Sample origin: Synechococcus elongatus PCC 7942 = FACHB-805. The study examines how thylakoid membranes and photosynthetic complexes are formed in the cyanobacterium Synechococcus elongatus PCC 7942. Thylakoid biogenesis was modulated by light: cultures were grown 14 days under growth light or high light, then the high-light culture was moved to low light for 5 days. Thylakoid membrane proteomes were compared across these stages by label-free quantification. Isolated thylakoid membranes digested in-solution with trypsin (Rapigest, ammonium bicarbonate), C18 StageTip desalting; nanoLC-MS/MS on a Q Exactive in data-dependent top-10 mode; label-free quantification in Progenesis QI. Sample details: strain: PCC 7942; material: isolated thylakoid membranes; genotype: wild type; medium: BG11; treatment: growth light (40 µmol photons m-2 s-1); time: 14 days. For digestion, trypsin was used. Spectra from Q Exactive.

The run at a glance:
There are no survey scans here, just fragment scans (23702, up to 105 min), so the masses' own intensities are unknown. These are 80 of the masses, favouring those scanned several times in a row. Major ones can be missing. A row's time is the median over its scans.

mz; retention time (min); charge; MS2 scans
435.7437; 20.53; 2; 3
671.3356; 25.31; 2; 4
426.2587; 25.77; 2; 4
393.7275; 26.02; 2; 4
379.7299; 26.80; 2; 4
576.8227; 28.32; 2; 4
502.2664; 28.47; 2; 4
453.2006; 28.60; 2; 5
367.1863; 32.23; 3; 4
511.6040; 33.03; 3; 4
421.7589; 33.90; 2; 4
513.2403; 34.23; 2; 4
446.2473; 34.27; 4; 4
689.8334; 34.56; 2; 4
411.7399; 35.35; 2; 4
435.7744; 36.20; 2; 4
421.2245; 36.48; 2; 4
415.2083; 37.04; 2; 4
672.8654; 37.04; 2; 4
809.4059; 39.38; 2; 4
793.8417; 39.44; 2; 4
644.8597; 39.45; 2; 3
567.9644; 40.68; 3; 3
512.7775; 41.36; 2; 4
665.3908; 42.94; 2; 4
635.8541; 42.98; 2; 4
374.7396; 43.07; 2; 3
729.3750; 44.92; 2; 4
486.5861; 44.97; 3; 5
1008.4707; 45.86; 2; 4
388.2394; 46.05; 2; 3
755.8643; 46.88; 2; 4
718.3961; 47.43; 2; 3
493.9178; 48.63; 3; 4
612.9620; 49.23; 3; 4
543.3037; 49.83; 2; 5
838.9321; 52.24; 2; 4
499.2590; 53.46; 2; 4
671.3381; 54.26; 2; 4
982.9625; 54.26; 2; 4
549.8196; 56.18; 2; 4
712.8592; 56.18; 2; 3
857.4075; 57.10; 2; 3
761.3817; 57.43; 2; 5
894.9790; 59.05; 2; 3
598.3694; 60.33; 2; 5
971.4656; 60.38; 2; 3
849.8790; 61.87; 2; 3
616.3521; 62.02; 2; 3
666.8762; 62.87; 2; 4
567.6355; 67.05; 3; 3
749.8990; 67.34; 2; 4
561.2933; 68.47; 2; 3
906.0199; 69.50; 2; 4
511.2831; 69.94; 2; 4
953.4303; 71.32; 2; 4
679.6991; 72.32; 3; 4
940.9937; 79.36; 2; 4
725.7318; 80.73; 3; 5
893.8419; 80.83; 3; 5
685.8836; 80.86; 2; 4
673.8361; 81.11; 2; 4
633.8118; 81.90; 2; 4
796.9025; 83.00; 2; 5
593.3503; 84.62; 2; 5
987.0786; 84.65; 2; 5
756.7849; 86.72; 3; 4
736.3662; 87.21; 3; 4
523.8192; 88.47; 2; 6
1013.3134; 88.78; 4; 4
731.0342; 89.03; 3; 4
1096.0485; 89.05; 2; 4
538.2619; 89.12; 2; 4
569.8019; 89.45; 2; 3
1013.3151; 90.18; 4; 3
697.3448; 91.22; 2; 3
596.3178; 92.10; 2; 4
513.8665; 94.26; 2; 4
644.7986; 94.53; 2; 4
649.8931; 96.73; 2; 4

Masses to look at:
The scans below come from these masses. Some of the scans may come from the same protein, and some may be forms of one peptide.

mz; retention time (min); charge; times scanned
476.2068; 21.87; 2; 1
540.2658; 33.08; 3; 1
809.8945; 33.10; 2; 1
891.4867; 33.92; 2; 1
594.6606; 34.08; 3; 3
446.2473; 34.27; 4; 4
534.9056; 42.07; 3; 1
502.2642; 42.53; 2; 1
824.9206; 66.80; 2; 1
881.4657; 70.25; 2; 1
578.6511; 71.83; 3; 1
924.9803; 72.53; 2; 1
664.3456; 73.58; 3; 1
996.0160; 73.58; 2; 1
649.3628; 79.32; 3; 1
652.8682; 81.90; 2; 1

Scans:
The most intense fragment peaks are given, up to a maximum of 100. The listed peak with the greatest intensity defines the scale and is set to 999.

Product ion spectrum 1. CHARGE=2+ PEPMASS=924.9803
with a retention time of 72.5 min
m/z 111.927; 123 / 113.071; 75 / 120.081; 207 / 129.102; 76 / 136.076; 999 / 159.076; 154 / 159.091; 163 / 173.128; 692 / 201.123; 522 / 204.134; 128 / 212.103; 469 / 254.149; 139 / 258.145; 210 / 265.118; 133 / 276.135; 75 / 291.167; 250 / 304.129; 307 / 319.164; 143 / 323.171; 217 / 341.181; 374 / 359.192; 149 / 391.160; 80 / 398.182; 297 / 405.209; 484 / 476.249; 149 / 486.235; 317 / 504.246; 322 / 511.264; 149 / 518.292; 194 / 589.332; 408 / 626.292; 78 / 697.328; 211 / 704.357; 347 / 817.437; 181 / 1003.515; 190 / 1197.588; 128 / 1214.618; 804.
Ions assigned: 129.102 y1-H2O | 136.076 imm Y | 159.076 int GT | 159.091 imm W | 173.128 a2 | 201.123 b2 | 204.134 y2 | 212.103 int PN | 258.145 b3 | 265.118 int TY | 291.167 y3 | 341.181 b4-H2O | 359.192 b4 | 398.182 int PNW | 405.209 y4 | 486.235 int WLDA | 504.246 b5-H2O | 511.264 int LPNW | 518.292 y5 | 589.332 y6 | 626.292 int PNWLD | 697.328 int PNWLDA | 704.357 y7 | 817.437 y8 | 1003.515 y9 | 1197.588 y11-NH3 | 1214.618 y11
Proposed sequence: SLGTYLPNWLDAINSGK [confident]

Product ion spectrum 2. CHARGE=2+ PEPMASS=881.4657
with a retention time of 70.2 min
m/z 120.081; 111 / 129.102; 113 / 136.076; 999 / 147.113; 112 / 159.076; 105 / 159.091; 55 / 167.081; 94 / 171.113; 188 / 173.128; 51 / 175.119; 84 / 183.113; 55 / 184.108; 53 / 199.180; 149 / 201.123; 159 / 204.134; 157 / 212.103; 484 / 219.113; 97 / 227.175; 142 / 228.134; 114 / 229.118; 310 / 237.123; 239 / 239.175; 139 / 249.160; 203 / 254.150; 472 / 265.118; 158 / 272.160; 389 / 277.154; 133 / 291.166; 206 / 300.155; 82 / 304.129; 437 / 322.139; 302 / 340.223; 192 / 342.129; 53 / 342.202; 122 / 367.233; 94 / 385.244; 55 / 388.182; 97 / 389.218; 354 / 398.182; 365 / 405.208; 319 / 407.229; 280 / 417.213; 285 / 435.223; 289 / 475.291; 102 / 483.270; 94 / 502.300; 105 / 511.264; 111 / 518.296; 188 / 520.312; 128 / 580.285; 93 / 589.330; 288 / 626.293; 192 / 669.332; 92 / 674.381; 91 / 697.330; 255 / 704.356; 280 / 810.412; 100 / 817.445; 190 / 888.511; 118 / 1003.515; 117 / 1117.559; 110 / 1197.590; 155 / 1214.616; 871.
Compared with scan 1, this peptide measures about 87.03 Da lighter. The peaks in common include scan 1's y3, y4, y5, y6, y7, y8, y9 and y11. Shifted by that mass: scan 1's b3 to 171.113 (b2 here), b4 to 272.160 (b3 here).
Ions assigned: 129.102 y1-H2O | 136.076 imm Y | 147.113 y1 | 159.076 int GT | 159.091 imm W | 171.113 b2 | 184.108 int PN-CO | 201.123 int LD-CO | 204.134 y2 | 212.103 int PN | 228.134 int IN | 229.118 int LD | 237.123 int TY-CO | 249.160 int YL-CO | 254.150 b3-H2O | 265.118 int TY | 272.160 b3 | 277.154 int YL | 291.166 y3 | 300.155 int LDA | 304.129 int GTY-H2O | 322.139 int GTY | 388.182 y4-NH3 | 398.182 int PNW | 405.208 y4 | 407.229 a4 | 417.213 b4-H2O | 435.223 b4 | 511.264 int LPNW | 518.296 y5 | 589.330 y6 | 626.293 int PNWLD | 697.330 int PNWLDA | 704.356 y7 | 817.445 y8 | 1003.515 y9 | 1117.559 y10 | 1197.590 y11-NH3 | 1214.616 y11
Proposed sequence: LGTYLPNWLDAINSGK [confident]

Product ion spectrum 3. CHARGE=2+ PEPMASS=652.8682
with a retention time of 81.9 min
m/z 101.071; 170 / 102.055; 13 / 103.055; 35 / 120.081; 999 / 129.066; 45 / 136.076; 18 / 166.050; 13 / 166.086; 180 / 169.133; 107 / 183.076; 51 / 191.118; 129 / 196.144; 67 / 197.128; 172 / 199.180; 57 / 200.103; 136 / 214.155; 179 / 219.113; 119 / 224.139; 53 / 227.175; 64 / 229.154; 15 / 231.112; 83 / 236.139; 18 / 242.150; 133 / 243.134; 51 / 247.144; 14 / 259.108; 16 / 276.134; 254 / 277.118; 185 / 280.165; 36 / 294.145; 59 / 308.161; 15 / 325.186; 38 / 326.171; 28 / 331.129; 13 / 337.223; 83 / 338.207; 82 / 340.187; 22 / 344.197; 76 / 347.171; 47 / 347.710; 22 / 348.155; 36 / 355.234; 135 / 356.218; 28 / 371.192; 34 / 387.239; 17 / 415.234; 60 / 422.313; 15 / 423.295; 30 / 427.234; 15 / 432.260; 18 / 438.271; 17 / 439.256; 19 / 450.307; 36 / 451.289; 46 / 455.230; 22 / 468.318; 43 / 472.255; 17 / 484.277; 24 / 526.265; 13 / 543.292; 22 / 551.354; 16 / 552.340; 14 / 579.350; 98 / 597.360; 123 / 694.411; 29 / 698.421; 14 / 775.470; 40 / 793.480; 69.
Ions assigned: 101.071 a1 | 102.055 imm E | 120.081 imm F | 166.086 y1 | 169.133 int PV-CO | 191.118 int FA-CO | 197.128 int PV | 199.180 int IL-CO | 200.103 int AQ | 214.155 a2 | 219.113 int FA | 224.139 b2-H2O | 227.175 int IL | 242.150 b2 | 243.134 int IE | 247.144 int VF | 276.134 y2-H2O | 277.118 y2-NH3 | 294.145 y2 | 308.161 int EPV-H2O | 326.171 int EPV | 337.223 b3-H2O | 338.207 b3-NH3 | 340.187 int IEP | 344.197 int PVF | 347.171 y3-H2O | 348.155 y3-NH3 | 355.234 b3 | 356.218 int LIE | 415.234 int PVFA | 439.256 int IEPV | 450.307 b4-H2O | 451.289 b4-NH3 | 468.318 b4 | 543.292 int PVFAQ | 579.350 b5-H2O | 597.360 b5 | 694.411 b6 | 775.470 b7-H2O | 793.480 b7
Proposed sequence: QILIEPVFAQF [confident]

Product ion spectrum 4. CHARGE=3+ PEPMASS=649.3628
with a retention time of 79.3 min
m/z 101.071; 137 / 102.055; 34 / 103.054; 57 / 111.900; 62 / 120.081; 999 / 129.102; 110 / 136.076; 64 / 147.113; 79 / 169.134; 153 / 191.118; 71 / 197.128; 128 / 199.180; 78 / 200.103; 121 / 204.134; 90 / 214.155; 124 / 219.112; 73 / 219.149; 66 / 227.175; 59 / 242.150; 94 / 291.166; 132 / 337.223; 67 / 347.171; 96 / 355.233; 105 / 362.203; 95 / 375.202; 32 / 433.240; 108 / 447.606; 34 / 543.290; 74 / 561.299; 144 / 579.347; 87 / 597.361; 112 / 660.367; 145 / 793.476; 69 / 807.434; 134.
Relative to scan 3, the neutral mass is about 641.34 Da heavier. The peaks in common include scan 3's b2, b3, b5 and b7. Moved by the same mass: that scan's y1 to 807.434 (y8 here).
Ions assigned: 101.071 a1 | 102.055 imm E | 120.081 imm F | 129.102 y1-H2O | 147.113 y1 | 169.134 int PV-CO | 191.118 int FA-CO | 197.128 int PV | 199.180 int IL-CO | 200.103 int AQ | 204.134 y2 | 214.155 a2 | 219.112 int FA | 227.175 int IL | 242.150 b2 | 291.166 y3 | 337.223 b3-H2O | 347.171 int FAQ | 355.233 b3 | 362.203 y4 | 375.202 int QFV | 433.240 y5 | 543.290 y6-H2O | 561.299 y6 | 579.347 b5-H2O | 597.361 b5 | 660.367 y7 | 793.476 b7 | 807.434 y8
Proposed sequence: QILIEPVFAQFVQAASGK [confident]

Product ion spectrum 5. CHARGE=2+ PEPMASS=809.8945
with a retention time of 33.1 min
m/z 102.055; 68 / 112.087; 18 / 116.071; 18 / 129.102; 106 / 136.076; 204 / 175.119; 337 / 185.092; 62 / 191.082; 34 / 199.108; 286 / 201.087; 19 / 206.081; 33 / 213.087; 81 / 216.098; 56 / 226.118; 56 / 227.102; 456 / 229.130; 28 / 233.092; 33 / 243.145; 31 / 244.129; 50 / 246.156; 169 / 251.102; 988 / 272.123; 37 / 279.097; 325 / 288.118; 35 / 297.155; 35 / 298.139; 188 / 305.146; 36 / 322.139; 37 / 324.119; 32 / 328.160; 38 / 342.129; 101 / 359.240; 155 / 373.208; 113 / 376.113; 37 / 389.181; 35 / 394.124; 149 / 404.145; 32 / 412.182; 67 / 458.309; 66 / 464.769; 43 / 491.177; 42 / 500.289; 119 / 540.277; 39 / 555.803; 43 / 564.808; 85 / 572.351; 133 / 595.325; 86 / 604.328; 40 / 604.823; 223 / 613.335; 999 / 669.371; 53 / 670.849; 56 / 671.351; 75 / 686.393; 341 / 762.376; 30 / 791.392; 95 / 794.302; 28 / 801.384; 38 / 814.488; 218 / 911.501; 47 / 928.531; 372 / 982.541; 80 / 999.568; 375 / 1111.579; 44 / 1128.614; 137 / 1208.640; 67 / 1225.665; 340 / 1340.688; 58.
Ions assigned: 102.055 imm E | 112.087 imm R-NH3 | 136.076 imm Y | 175.119 y1 | 185.092 int DP-CO | 199.108 int PE-CO | 201.087 int EA | 213.087 int DP | 227.102 int PE | 229.130 y2-NH3 | 243.145 int NK | 246.156 y2 | 251.102 a2 | 279.097 b2 | 298.139 int PEA | 324.119 int DPE-H2O | 328.160 int NNV | 342.129 int DPE | 359.240 y3 | 376.113 b3-H2O | 394.124 b3 | 412.182 int PEAN | 458.309 y4 | 464.769 y8++ | 491.177 b4 | 500.289 y9++ | 540.277 int PEANK | 555.803 y10-H2O++ | 564.808 y10++ | 572.351 y5 | 604.328 y11-H2O++ | 604.823 y11-NH3++ | 613.335 y11++ | 669.371 y6-NH3 | 670.849 y12++ | 671.351 y12++ iso1 | 686.393 y6 | 801.384 prec-NH3++ | 814.488 y7 | 911.501 y8-NH3 | 928.531 y8 | 982.541 y9-NH3 | 999.568 y9 | 1111.579 y10-NH3 | 1128.614 y10 | 1208.640 y11-NH3 | 1225.665 y11 | 1340.688 y12
Proposed sequence: DYDPEANKNNVLAR [confident]

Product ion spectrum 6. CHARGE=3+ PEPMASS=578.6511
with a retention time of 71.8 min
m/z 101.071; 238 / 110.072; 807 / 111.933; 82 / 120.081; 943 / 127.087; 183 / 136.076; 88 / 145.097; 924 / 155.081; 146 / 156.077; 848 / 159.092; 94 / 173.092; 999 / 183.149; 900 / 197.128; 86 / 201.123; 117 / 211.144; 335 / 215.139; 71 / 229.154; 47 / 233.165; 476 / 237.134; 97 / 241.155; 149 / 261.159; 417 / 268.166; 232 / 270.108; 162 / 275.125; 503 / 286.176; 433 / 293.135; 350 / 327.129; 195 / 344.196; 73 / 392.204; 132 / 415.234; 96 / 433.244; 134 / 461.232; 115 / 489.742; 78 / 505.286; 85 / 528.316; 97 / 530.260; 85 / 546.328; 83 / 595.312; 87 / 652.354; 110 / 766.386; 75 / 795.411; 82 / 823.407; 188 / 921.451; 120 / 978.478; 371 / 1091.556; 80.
Ions assigned: 110.072 imm H | 120.081 imm F | 145.097 a2 | 155.081 b2-H2O | 156.077 y1 | 173.092 b2 | 183.149 int LP-CO | 211.144 int LP | 233.165 int LF-CO | 237.134 int VH | 261.159 int LF | 268.166 b3-H2O | 270.108 int PGD | 275.125 y2-H2O | 286.176 b3 | 293.135 y2 | 327.129 int GPGD | 392.204 y3 | 415.234 b4-H2O | 433.244 b4 | 461.232 y8++ | 489.742 y9++ | 505.286 y4 | 528.316 b5-H2O | 530.260 int PGDFL | 546.328 b5 | 652.354 y5 | 921.451 y8 | 978.478 y9 | 1091.556 y10
Proposed sequence: TALFLPIGPGDFLVHH [confident]

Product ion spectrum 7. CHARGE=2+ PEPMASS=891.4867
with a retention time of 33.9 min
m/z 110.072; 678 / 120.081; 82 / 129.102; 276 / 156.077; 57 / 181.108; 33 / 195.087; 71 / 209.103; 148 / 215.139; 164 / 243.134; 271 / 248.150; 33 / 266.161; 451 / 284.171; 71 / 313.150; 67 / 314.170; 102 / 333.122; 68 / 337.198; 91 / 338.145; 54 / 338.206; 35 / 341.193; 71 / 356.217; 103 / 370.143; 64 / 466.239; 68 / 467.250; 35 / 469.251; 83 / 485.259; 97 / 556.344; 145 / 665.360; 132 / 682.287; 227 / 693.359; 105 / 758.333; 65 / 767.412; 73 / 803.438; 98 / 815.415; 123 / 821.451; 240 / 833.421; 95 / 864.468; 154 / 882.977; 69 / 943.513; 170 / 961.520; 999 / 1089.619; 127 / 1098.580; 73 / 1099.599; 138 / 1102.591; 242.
Ions assigned: 110.072 imm H | 129.102 y1-H2O | 181.108 int AH-CO | 195.087 int GH | 209.103 int AH | 215.139 a2 | 243.134 b2 | 266.161 y2-H2O | 284.171 y2 | 314.170 int LEA | 337.198 int AHK | 338.145 int EAH | 338.206 b3-H2O | 341.193 y3 | 356.217 b3 | 466.239 int EAHK | 467.250 b4-H2O | 469.251 y5 | 485.259 b4 | 665.360 a6 | 693.359 b6 | 767.412 y9 | 803.438 b7-H2O | 821.451 b7 | 864.468 y10 | 882.977 prec-NH3++ | 961.520 y11 | 1089.619 y12
Proposed sequence: EILEAHKPPAGGLGAGHK [confident]

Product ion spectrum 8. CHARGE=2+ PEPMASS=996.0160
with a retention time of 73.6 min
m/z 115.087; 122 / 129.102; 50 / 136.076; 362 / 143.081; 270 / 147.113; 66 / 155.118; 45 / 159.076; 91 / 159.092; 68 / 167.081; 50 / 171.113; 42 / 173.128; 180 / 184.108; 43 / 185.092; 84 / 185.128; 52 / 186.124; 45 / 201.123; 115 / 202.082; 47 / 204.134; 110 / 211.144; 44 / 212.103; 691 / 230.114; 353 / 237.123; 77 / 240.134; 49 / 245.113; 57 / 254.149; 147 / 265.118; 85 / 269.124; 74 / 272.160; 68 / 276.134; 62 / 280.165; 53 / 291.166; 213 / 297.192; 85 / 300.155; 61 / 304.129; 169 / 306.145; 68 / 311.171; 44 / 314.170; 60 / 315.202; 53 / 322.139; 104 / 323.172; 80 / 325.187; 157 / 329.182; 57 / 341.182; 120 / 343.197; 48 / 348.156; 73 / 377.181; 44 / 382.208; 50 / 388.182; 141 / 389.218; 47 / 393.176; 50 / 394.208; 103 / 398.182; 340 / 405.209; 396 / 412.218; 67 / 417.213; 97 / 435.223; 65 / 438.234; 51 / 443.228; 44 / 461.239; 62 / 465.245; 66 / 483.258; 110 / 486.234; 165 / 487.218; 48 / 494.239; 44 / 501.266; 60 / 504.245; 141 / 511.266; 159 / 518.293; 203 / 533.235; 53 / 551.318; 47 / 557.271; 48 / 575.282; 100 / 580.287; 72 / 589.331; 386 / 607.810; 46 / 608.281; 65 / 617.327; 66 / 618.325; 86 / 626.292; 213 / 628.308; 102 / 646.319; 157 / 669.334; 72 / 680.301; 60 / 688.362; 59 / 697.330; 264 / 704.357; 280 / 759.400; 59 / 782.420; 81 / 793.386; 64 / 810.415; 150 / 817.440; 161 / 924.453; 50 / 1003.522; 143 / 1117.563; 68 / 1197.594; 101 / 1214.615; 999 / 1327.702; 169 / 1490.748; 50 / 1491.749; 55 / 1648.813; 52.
Relative to scan 1, this peptide measures about 142.07 Da heavier. Recurring here: scan 1's y3, y4, y5, y6, y7, y8, y9 and y11. Moved by the same mass: that scan's b2 to 343.197 (b4 here), b4 to 501.266 (b6 here).
Ions assigned: 115.087 a2 | 129.102 y1-H2O | 136.076 imm Y | 143.081 b2 | 147.113 y1 | 159.076 int AS | 159.092 imm W | 171.113 int LG | 173.128 int SL-CO | 185.128 int AI | 186.124 y2-H2O | 201.123 int SL | 202.082 int NS | 204.134 y2 | 211.144 int LP | 212.103 b3-H2O | 230.114 b3 | 237.123 int TY-CO | 254.149 int ASL-H2O | 265.118 int TY | 272.160 int ASL | 291.166 y3 | 300.155 int LDA | 304.129 int GTY-H2O | 315.202 a4 | 322.139 int GTY | 325.187 b4-H2O | 329.182 int ASLG | 343.197 b4 | 382.208 b5-H2O | 388.182 y4-NH3 | 398.182 int PNW | 405.209 y4 | 435.223 int LGTY | 483.258 b6-H2O | 486.234 int WLDA | 501.266 b6 | 511.266 int LPNW | 518.293 y5 | 589.331 y6 | 607.810 y11++ | 626.292 int PNWLD | 646.319 b7-H2O | 697.330 int PNWLDA | 704.357 y7 | 759.400 b8-H2O | 817.440 y8 | 1003.522 y9 | 1117.563 y10 | 1197.594 y11-NH3 | 1214.615 y11 | 1327.702 y12
Proposed sequence: AASLGTYLPNWLDAINSGK [confident]

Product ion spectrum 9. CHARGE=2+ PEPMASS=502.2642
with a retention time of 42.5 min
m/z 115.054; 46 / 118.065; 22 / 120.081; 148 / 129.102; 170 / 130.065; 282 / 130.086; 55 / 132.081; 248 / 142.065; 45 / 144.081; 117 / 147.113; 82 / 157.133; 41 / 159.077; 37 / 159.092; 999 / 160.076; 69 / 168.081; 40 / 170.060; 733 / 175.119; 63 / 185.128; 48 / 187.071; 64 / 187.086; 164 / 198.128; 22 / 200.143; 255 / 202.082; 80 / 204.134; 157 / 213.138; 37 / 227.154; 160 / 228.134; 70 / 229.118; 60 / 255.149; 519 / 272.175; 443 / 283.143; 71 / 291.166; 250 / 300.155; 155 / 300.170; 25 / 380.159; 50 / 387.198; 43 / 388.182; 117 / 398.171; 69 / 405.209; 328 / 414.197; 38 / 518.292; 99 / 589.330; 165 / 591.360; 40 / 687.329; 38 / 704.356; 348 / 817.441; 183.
Against scan 2, this peptide measures about 758.40 Da lighter. Shared peaks include that scan's y1, y2, y3, y4, y5, y6, y7 and y8.
Ions assigned: 129.102 y1-H2O | 130.086 y1-NH3 | 147.113 y1 | 157.133 int AI-CO | 159.077 int DA-CO | 159.092 imm W | 185.128 int AI | 187.071 int DA | 202.082 int NS | 204.134 y2 | 228.134 int IN | 229.118 int LD | 272.175 a2 | 291.166 y3 | 300.155 int LDA | 300.170 b2 | 387.198 a3 | 388.182 y4-NH3 | 405.209 y4 | 414.197 int DAIN | 518.292 y5 | 589.330 y6 | 687.329 y7-NH3 | 704.356 y7 | 817.441 y8
Proposed sequence: WLDAINSGK [confident]

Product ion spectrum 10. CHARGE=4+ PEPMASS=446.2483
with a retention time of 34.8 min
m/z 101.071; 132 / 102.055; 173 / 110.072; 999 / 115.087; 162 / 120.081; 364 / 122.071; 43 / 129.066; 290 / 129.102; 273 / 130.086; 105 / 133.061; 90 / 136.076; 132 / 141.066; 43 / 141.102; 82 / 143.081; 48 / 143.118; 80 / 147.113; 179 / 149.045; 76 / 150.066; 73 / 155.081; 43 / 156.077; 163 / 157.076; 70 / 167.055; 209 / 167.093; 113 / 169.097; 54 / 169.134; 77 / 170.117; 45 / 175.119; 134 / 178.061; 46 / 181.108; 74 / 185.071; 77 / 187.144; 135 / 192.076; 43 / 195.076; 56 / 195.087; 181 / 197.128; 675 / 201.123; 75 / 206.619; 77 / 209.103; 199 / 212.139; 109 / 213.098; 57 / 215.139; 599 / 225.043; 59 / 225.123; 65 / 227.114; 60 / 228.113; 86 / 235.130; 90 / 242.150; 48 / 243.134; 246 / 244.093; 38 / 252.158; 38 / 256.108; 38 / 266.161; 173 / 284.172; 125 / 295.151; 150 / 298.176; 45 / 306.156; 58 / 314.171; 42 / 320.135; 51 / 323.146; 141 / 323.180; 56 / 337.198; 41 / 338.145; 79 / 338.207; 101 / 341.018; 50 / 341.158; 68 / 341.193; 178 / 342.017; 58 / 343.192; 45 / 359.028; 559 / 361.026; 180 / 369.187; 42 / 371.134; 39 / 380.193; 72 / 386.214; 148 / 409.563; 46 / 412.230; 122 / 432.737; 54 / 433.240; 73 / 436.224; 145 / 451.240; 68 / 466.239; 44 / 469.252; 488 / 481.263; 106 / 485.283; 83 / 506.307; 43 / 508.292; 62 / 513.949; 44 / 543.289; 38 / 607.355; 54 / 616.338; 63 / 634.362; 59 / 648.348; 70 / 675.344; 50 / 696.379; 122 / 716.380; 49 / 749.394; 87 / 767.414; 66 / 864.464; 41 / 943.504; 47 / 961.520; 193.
The same neutral mass as scan 7, in a different charge state. The peaks in common include scan 7's b2, y2, y3, y5, y9, y10 and y11.
Ions assigned: 102.055 a1 | 110.072 imm H | 129.102 y1-H2O | 130.086 y1-NH3 | 147.113 y1 | 206.619 y4++ | 215.139 a2 | 225.123 b2-H2O | 235.130 y5++ | 242.150 int LGA | 243.134 b2 | 266.161 y2-H2O | 284.172 y2 | 314.171 int LEA | 320.135 int EAH-H2O | 323.146 int GAGH | 323.180 y3-H2O | 337.198 int AHK | 338.145 int EAH | 338.207 b3-H2O | 341.193 y3 | 380.193 int PPAGG | 409.563 y13+++ | 412.230 y4 | 432.737 y10++ | 433.240 y14+++ | 451.240 b8-NH3++ | 466.239 int EAHK | 469.252 y5 | 481.263 y11++ | 513.949 y16+++ | 675.344 b6-H2O | 696.379 y8 | 767.414 y9 | 864.464 y10 | 961.520 y11
Proposed sequence: EILEAHKPPAGGLGAGHK [confident]

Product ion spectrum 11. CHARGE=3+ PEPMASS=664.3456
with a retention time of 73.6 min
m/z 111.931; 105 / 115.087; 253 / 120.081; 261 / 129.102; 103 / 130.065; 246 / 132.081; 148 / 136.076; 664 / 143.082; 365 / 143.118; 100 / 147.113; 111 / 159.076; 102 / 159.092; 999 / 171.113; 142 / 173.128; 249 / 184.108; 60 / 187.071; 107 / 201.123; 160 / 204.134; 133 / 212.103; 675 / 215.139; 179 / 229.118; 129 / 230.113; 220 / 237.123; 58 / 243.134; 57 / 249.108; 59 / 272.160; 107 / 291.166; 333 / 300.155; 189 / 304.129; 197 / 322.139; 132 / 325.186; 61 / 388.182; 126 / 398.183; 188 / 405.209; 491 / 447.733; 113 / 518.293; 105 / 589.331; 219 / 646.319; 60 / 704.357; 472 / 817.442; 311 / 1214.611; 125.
The same neutral mass as scan 8, at another charge and at about the same time. The peaks in common include that scan's y2, y3, y4, y5, y6, y7, y8 and y11.
Ions assigned: 115.087 a2 | 129.102 y1-H2O | 136.076 imm Y | 143.082 b2 | 143.118 int LG-CO | 147.113 y1 | 159.076 int AS | 159.092 imm W | 171.113 int LG | 173.128 int SL-CO | 187.071 int DA | 201.123 int SL | 204.134 y2 | 212.103 b3-H2O | 229.118 int LD | 230.113 b3 | 272.160 int ASL | 291.166 y3 | 300.155 int LDA | 304.129 int GTY-H2O | 322.139 int GTY | 325.186 b4-H2O | 388.182 y4-NH3 | 398.183 int PNW | 405.209 y4 | 518.293 y5 | 589.331 y6 | 646.319 b7-H2O | 704.357 y7 | 817.442 y8 | 1214.611 y11
Proposed sequence: AASLGTYLPNWLDAINSGK [confident]

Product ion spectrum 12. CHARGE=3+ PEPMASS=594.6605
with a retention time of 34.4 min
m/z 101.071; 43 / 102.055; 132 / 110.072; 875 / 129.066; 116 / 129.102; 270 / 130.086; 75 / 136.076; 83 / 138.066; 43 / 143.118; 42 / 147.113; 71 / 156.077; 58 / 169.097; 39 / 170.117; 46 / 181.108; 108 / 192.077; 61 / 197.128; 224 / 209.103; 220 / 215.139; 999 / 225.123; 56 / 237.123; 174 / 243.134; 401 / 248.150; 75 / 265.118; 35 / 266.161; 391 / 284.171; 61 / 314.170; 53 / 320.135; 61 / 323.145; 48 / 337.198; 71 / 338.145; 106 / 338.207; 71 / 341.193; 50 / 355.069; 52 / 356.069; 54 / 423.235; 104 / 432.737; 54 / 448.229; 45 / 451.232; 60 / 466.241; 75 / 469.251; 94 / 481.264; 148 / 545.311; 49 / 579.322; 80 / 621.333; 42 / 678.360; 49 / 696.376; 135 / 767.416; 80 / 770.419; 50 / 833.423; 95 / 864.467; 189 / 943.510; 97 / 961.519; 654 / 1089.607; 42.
Same neutral mass as scan 7, in a different charge state. Recurring here: that scan's b2, y2, y3, y5, y9, y10, y11 and y12.
Ions assigned: 101.071 int AG-CO | 102.055 a1 | 110.072 imm H | 129.066 int AG | 129.102 y1-H2O | 130.086 y1-NH3 | 147.113 y1 | 169.097 int PA | 181.108 int AH-CO | 209.103 int AH | 215.139 a2 | 225.123 b2-H2O | 243.134 b2 | 266.161 y2-H2O | 284.171 y2 | 314.170 int LEA | 320.135 int EAH-H2O | 323.145 int GAGH | 337.198 int AHK | 338.145 int EAH | 338.207 b3-H2O | 341.193 y3 | 432.737 y10++ | 451.232 int LEAH | 466.241 int EAHK | 469.251 y5 | 481.264 y11++ | 545.311 y12++ | 696.376 y8 | 767.416 y9 | 770.419 y16++ | 864.467 y10 | 961.519 y11 | 1089.607 y12
Proposed sequence: EILEAHKPPAGGLGAGHK [confident]

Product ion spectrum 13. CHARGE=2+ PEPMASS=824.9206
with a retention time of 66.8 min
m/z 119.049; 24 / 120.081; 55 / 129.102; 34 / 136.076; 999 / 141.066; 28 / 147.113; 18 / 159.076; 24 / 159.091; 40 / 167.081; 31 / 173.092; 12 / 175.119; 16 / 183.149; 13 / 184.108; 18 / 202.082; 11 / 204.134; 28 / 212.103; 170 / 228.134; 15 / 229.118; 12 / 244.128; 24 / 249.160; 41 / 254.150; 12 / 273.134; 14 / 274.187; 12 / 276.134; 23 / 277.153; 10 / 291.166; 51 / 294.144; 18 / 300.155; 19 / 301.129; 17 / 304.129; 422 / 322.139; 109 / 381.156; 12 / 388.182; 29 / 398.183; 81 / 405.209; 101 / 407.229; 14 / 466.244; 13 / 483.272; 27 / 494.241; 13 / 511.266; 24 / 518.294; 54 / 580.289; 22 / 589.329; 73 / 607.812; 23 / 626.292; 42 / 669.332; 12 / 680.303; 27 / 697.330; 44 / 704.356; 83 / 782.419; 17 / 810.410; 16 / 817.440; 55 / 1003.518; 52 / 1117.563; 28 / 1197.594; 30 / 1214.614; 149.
Relative to scan 2, the neutral mass is about 113.09 Da lighter. The peaks in common include scan 2's y4, y5, y6, y7, y8, y9, y10 and y11. Shifted by that mass: scan 2's b4 to 322.139 (b3 here).
Ions assigned: 129.102 y1-H2O | 136.076 imm Y | 141.066 b2-H2O | 147.113 y1 | 159.076 b2 | 159.091 imm W | 184.108 int PN-CO | 202.082 int NS | 204.134 y2 | 212.103 int PN | 228.134 int IN | 229.118 int LD | 249.160 int YL-CO | 273.134 int NW-CO | 277.153 int YL | 291.166 y3 | 294.144 a3 | 300.155 int LDA | 301.129 int NW | 304.129 b3-H2O | 322.139 b3 | 388.182 y4-NH3 | 398.183 int PNW | 405.209 y4 | 511.266 int LPNW | 518.294 y5 | 589.329 y6 | 607.812 y11++ | 626.292 int PNWLD | 697.330 int PNWLDA | 704.356 y7 | 817.440 y8 | 1003.518 y9 | 1117.563 y10 | 1197.594 y11-NH3 | 1214.614 y11
Proposed sequence: GTYLPNWLDAINSGK [confident]

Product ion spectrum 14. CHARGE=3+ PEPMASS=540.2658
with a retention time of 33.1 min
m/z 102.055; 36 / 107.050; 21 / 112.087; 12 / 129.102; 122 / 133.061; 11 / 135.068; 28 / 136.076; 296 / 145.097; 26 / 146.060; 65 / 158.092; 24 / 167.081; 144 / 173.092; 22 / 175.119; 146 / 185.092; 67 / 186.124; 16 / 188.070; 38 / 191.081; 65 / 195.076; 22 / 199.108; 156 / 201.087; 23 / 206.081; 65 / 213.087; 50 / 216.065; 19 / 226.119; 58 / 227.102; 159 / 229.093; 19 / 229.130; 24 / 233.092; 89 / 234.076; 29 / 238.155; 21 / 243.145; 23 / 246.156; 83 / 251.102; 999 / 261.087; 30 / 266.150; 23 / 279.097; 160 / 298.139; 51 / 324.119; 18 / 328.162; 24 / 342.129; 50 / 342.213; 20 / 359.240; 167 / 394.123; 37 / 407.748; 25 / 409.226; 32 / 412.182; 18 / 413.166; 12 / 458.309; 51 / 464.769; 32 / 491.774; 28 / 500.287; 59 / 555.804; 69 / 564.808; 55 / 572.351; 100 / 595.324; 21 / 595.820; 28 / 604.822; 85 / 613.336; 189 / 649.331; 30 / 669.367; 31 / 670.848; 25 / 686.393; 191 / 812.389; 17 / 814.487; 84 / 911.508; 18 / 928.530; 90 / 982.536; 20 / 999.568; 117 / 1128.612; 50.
The same neutral mass as scan 5, in a different charge state and at about the same time. The peaks in common include that scan's y8, y8++, y9, y9++, y10, y10++, y11++ and y12++.
Ions assigned: 102.055 imm E | 112.087 imm R-NH3 | 136.076 imm Y | 158.092 y1-NH3 | 173.092 int EA-CO | 175.119 y1 | 185.092 int DP-CO | 199.108 int PE-CO | 201.087 int EA | 213.087 int DP | 227.102 int PE | 229.093 int NN | 229.130 y2-NH3 | 243.145 int NK | 246.156 y2 | 251.102 a2 | 261.087 b2-H2O | 279.097 b2 | 298.139 int PEA | 324.119 int DPE-H2O | 328.162 int NNV | 342.129 int DPE | 342.213 y3-NH3 | 359.240 y3 | 394.123 b3 | 407.748 y7++ | 409.226 y11+++ | 412.182 int PEAN | 413.166 int DPEA | 458.309 y4 | 464.769 y8++ | 491.774 y9-NH3++ | 500.287 y9++ | 555.804 y10-H2O++ | 564.808 y10++ | 572.351 y5 | 604.822 y11-NH3++ | 613.336 y11++ | 669.367 y6-NH3 | 670.848 y12++ | 686.393 y6 | 814.487 y7 | 911.508 y8-NH3 | 928.530 y8 | 982.536 y9-NH3 | 999.568 y9 | 1128.612 y10
Proposed sequence: DYDPEANKNNVLAR [confident]

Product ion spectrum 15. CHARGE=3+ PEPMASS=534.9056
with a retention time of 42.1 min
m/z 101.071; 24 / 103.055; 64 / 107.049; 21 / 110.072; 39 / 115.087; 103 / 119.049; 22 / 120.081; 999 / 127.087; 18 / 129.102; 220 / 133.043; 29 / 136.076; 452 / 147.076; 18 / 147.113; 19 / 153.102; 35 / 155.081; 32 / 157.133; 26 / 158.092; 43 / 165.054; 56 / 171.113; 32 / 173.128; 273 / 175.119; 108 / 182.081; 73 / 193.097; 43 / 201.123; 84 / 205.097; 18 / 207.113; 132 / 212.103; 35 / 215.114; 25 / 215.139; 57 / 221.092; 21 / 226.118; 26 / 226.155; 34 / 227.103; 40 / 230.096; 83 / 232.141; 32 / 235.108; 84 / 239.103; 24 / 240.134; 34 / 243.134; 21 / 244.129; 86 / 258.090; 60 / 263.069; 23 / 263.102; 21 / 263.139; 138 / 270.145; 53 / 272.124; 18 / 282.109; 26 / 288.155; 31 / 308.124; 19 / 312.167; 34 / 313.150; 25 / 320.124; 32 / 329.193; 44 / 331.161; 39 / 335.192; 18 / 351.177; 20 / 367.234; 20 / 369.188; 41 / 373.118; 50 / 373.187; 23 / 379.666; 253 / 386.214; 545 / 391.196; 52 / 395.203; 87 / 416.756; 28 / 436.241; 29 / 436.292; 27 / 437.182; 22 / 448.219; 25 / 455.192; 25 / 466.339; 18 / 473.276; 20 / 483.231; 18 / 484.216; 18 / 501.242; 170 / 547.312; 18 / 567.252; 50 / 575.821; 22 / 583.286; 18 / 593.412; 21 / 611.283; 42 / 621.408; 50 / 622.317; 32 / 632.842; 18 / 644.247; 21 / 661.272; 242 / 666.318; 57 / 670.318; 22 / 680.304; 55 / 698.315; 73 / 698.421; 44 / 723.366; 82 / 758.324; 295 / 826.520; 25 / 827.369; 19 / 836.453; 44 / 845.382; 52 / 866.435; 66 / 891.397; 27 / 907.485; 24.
Ions assigned: 120.081 imm F | 127.087 int GP-CO | 133.043 imm C(cam) | 136.076 imm Y | 155.081 int GP | 158.092 y1-NH3 | 175.119 y1 | 193.097 int GY-CO | 205.097 int FG | 212.103 int GPG | 215.114 y2-NH3 | 221.092 int GY | 226.118 b2-H2O | 227.103 b2-NH3 | 230.096 int PC[+57.0215]-CO | 232.141 y2 | 244.129 b2 | 258.090 int PC[+57.0215] | 263.102 int DF | 308.124 int GYS | 312.167 y3-NH3 | 320.124 int DFG | 329.193 y3 | 369.188 y4-NH3 | 373.118 int PC[+57.0215]D | 373.187 b3-H2O | 379.666 y7++ | 386.214 y4 | 391.196 b3 | 448.219 b4 | 455.192 int FGYS | 483.231 y5-H2O | 484.216 y5-NH3 | 501.242 y5 | 583.286 a5 | 611.283 b5 | 644.247 y6-NH3 | 661.272 y6 | 670.318 a6 | 698.315 b6 | 758.324 y7 | 827.369 b7-H2O | 845.382 b7
Proposed sequence: KDFGYSFPC[+57.0215]DGPGR [confident]
Another precursor seems to contribute: YAITWTSTK/2 at m/z 535.78, with 147.113 y1 | 235.108 b2 | 335.192 y3 | 436.241 y4 | 622.317 y5 | 723.366 y6 | 836.453 y7 | 907.485 y8

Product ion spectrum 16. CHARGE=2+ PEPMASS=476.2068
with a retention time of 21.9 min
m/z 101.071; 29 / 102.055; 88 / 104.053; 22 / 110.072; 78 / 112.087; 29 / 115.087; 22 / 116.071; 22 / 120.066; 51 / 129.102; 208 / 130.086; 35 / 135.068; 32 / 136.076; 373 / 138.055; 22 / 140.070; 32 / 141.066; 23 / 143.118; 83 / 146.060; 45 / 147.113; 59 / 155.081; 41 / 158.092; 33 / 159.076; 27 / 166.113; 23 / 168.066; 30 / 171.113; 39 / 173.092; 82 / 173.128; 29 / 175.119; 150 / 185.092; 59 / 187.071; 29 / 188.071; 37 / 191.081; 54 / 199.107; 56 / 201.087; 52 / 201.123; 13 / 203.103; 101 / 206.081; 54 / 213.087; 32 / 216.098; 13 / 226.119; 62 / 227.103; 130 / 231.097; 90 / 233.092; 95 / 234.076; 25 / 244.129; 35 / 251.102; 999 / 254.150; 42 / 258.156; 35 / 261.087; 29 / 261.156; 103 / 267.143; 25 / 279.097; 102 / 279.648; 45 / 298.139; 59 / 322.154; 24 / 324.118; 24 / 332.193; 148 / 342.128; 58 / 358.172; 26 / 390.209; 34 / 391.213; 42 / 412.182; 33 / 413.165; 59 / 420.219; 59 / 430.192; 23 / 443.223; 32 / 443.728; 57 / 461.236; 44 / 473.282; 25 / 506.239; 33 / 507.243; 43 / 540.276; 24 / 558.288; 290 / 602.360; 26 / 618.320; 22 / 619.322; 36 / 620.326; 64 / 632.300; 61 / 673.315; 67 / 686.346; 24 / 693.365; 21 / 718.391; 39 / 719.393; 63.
Compared with scan 5, the neutral mass is about 667.38 Da lighter. The peaks in common include scan 5's b2. Moved by the same mass: scan 5's y7 to 147.113 (y1 here), y8 to 261.156 (y2 here), y9 to 332.193 (y3 here), y10 to 461.236 (y4 here), y11 to 558.288 (y5 here).
Ions assigned: 102.055 imm E | 129.102 y1-H2O | 130.086 y1-NH3 | 136.076 imm Y | 147.113 y1 | 173.092 int EA-CO | 185.092 int DP-CO | 199.107 int PE-CO | 201.087 int EA | 213.087 int DP | 227.103 int PE | 244.129 y2-NH3 | 251.102 a2 | 261.087 b2-H2O | 261.156 y2 | 279.097 b2 | 279.648 y5++ | 298.139 int PEA | 324.118 int DPE-H2O | 332.193 y3 | 342.128 int DPE | 412.182 int PEAN | 413.165 int DPEA | 443.223 y4-H2O | 461.236 y4 | 540.276 y5-H2O | 558.288 y5 | 673.315 y6
Proposed sequence: DYDPEANK [probable]

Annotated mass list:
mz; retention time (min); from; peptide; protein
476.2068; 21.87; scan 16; DYDPEANK; psaB
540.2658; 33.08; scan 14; DYDPEANKNNVLAR; psaB
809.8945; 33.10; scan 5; DYDPEANKNNVLAR; psaB
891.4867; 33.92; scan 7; EILEAHKPPAGGLGAGHK; psaB
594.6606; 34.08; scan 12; EILEAHKPPAGGLGAGHK; psaB
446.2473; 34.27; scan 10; EILEAHKPPAGGLGAGHK; psaB
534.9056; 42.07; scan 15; KDFGYSFPC[+57.0215]DGPGR; psaB
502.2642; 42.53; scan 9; WLDAINSGK; psaB
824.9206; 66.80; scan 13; GTYLPNWLDAINSGK; psaB
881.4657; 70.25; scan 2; LGTYLPNWLDAINSGK; psaB
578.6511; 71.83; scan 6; TALFLPIGPGDFLVHH; psaB
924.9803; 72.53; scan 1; SLGTYLPNWLDAINSGK; psaB
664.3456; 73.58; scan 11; AASLGTYLPNWLDAINSGK; psaB
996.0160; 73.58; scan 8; AASLGTYLPNWLDAINSGK; psaB
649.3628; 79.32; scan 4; QILIEPVFAQFVQAASGK; psaB
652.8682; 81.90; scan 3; QILIEPVFAQF; psaB

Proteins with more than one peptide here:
- Scans 1, 2, 3, 4, 5, 6, 7, 8, 9, 10, 11, 12, 13, 14, 15 and 16: 12 peptides of Photosystem I P700 chlorophyll a apoprotein A2 (psaB, Q31LJ1). These scans cover residues 303-320, 397-410, 452-469, 487-521 and 551-564 of its 734 residues.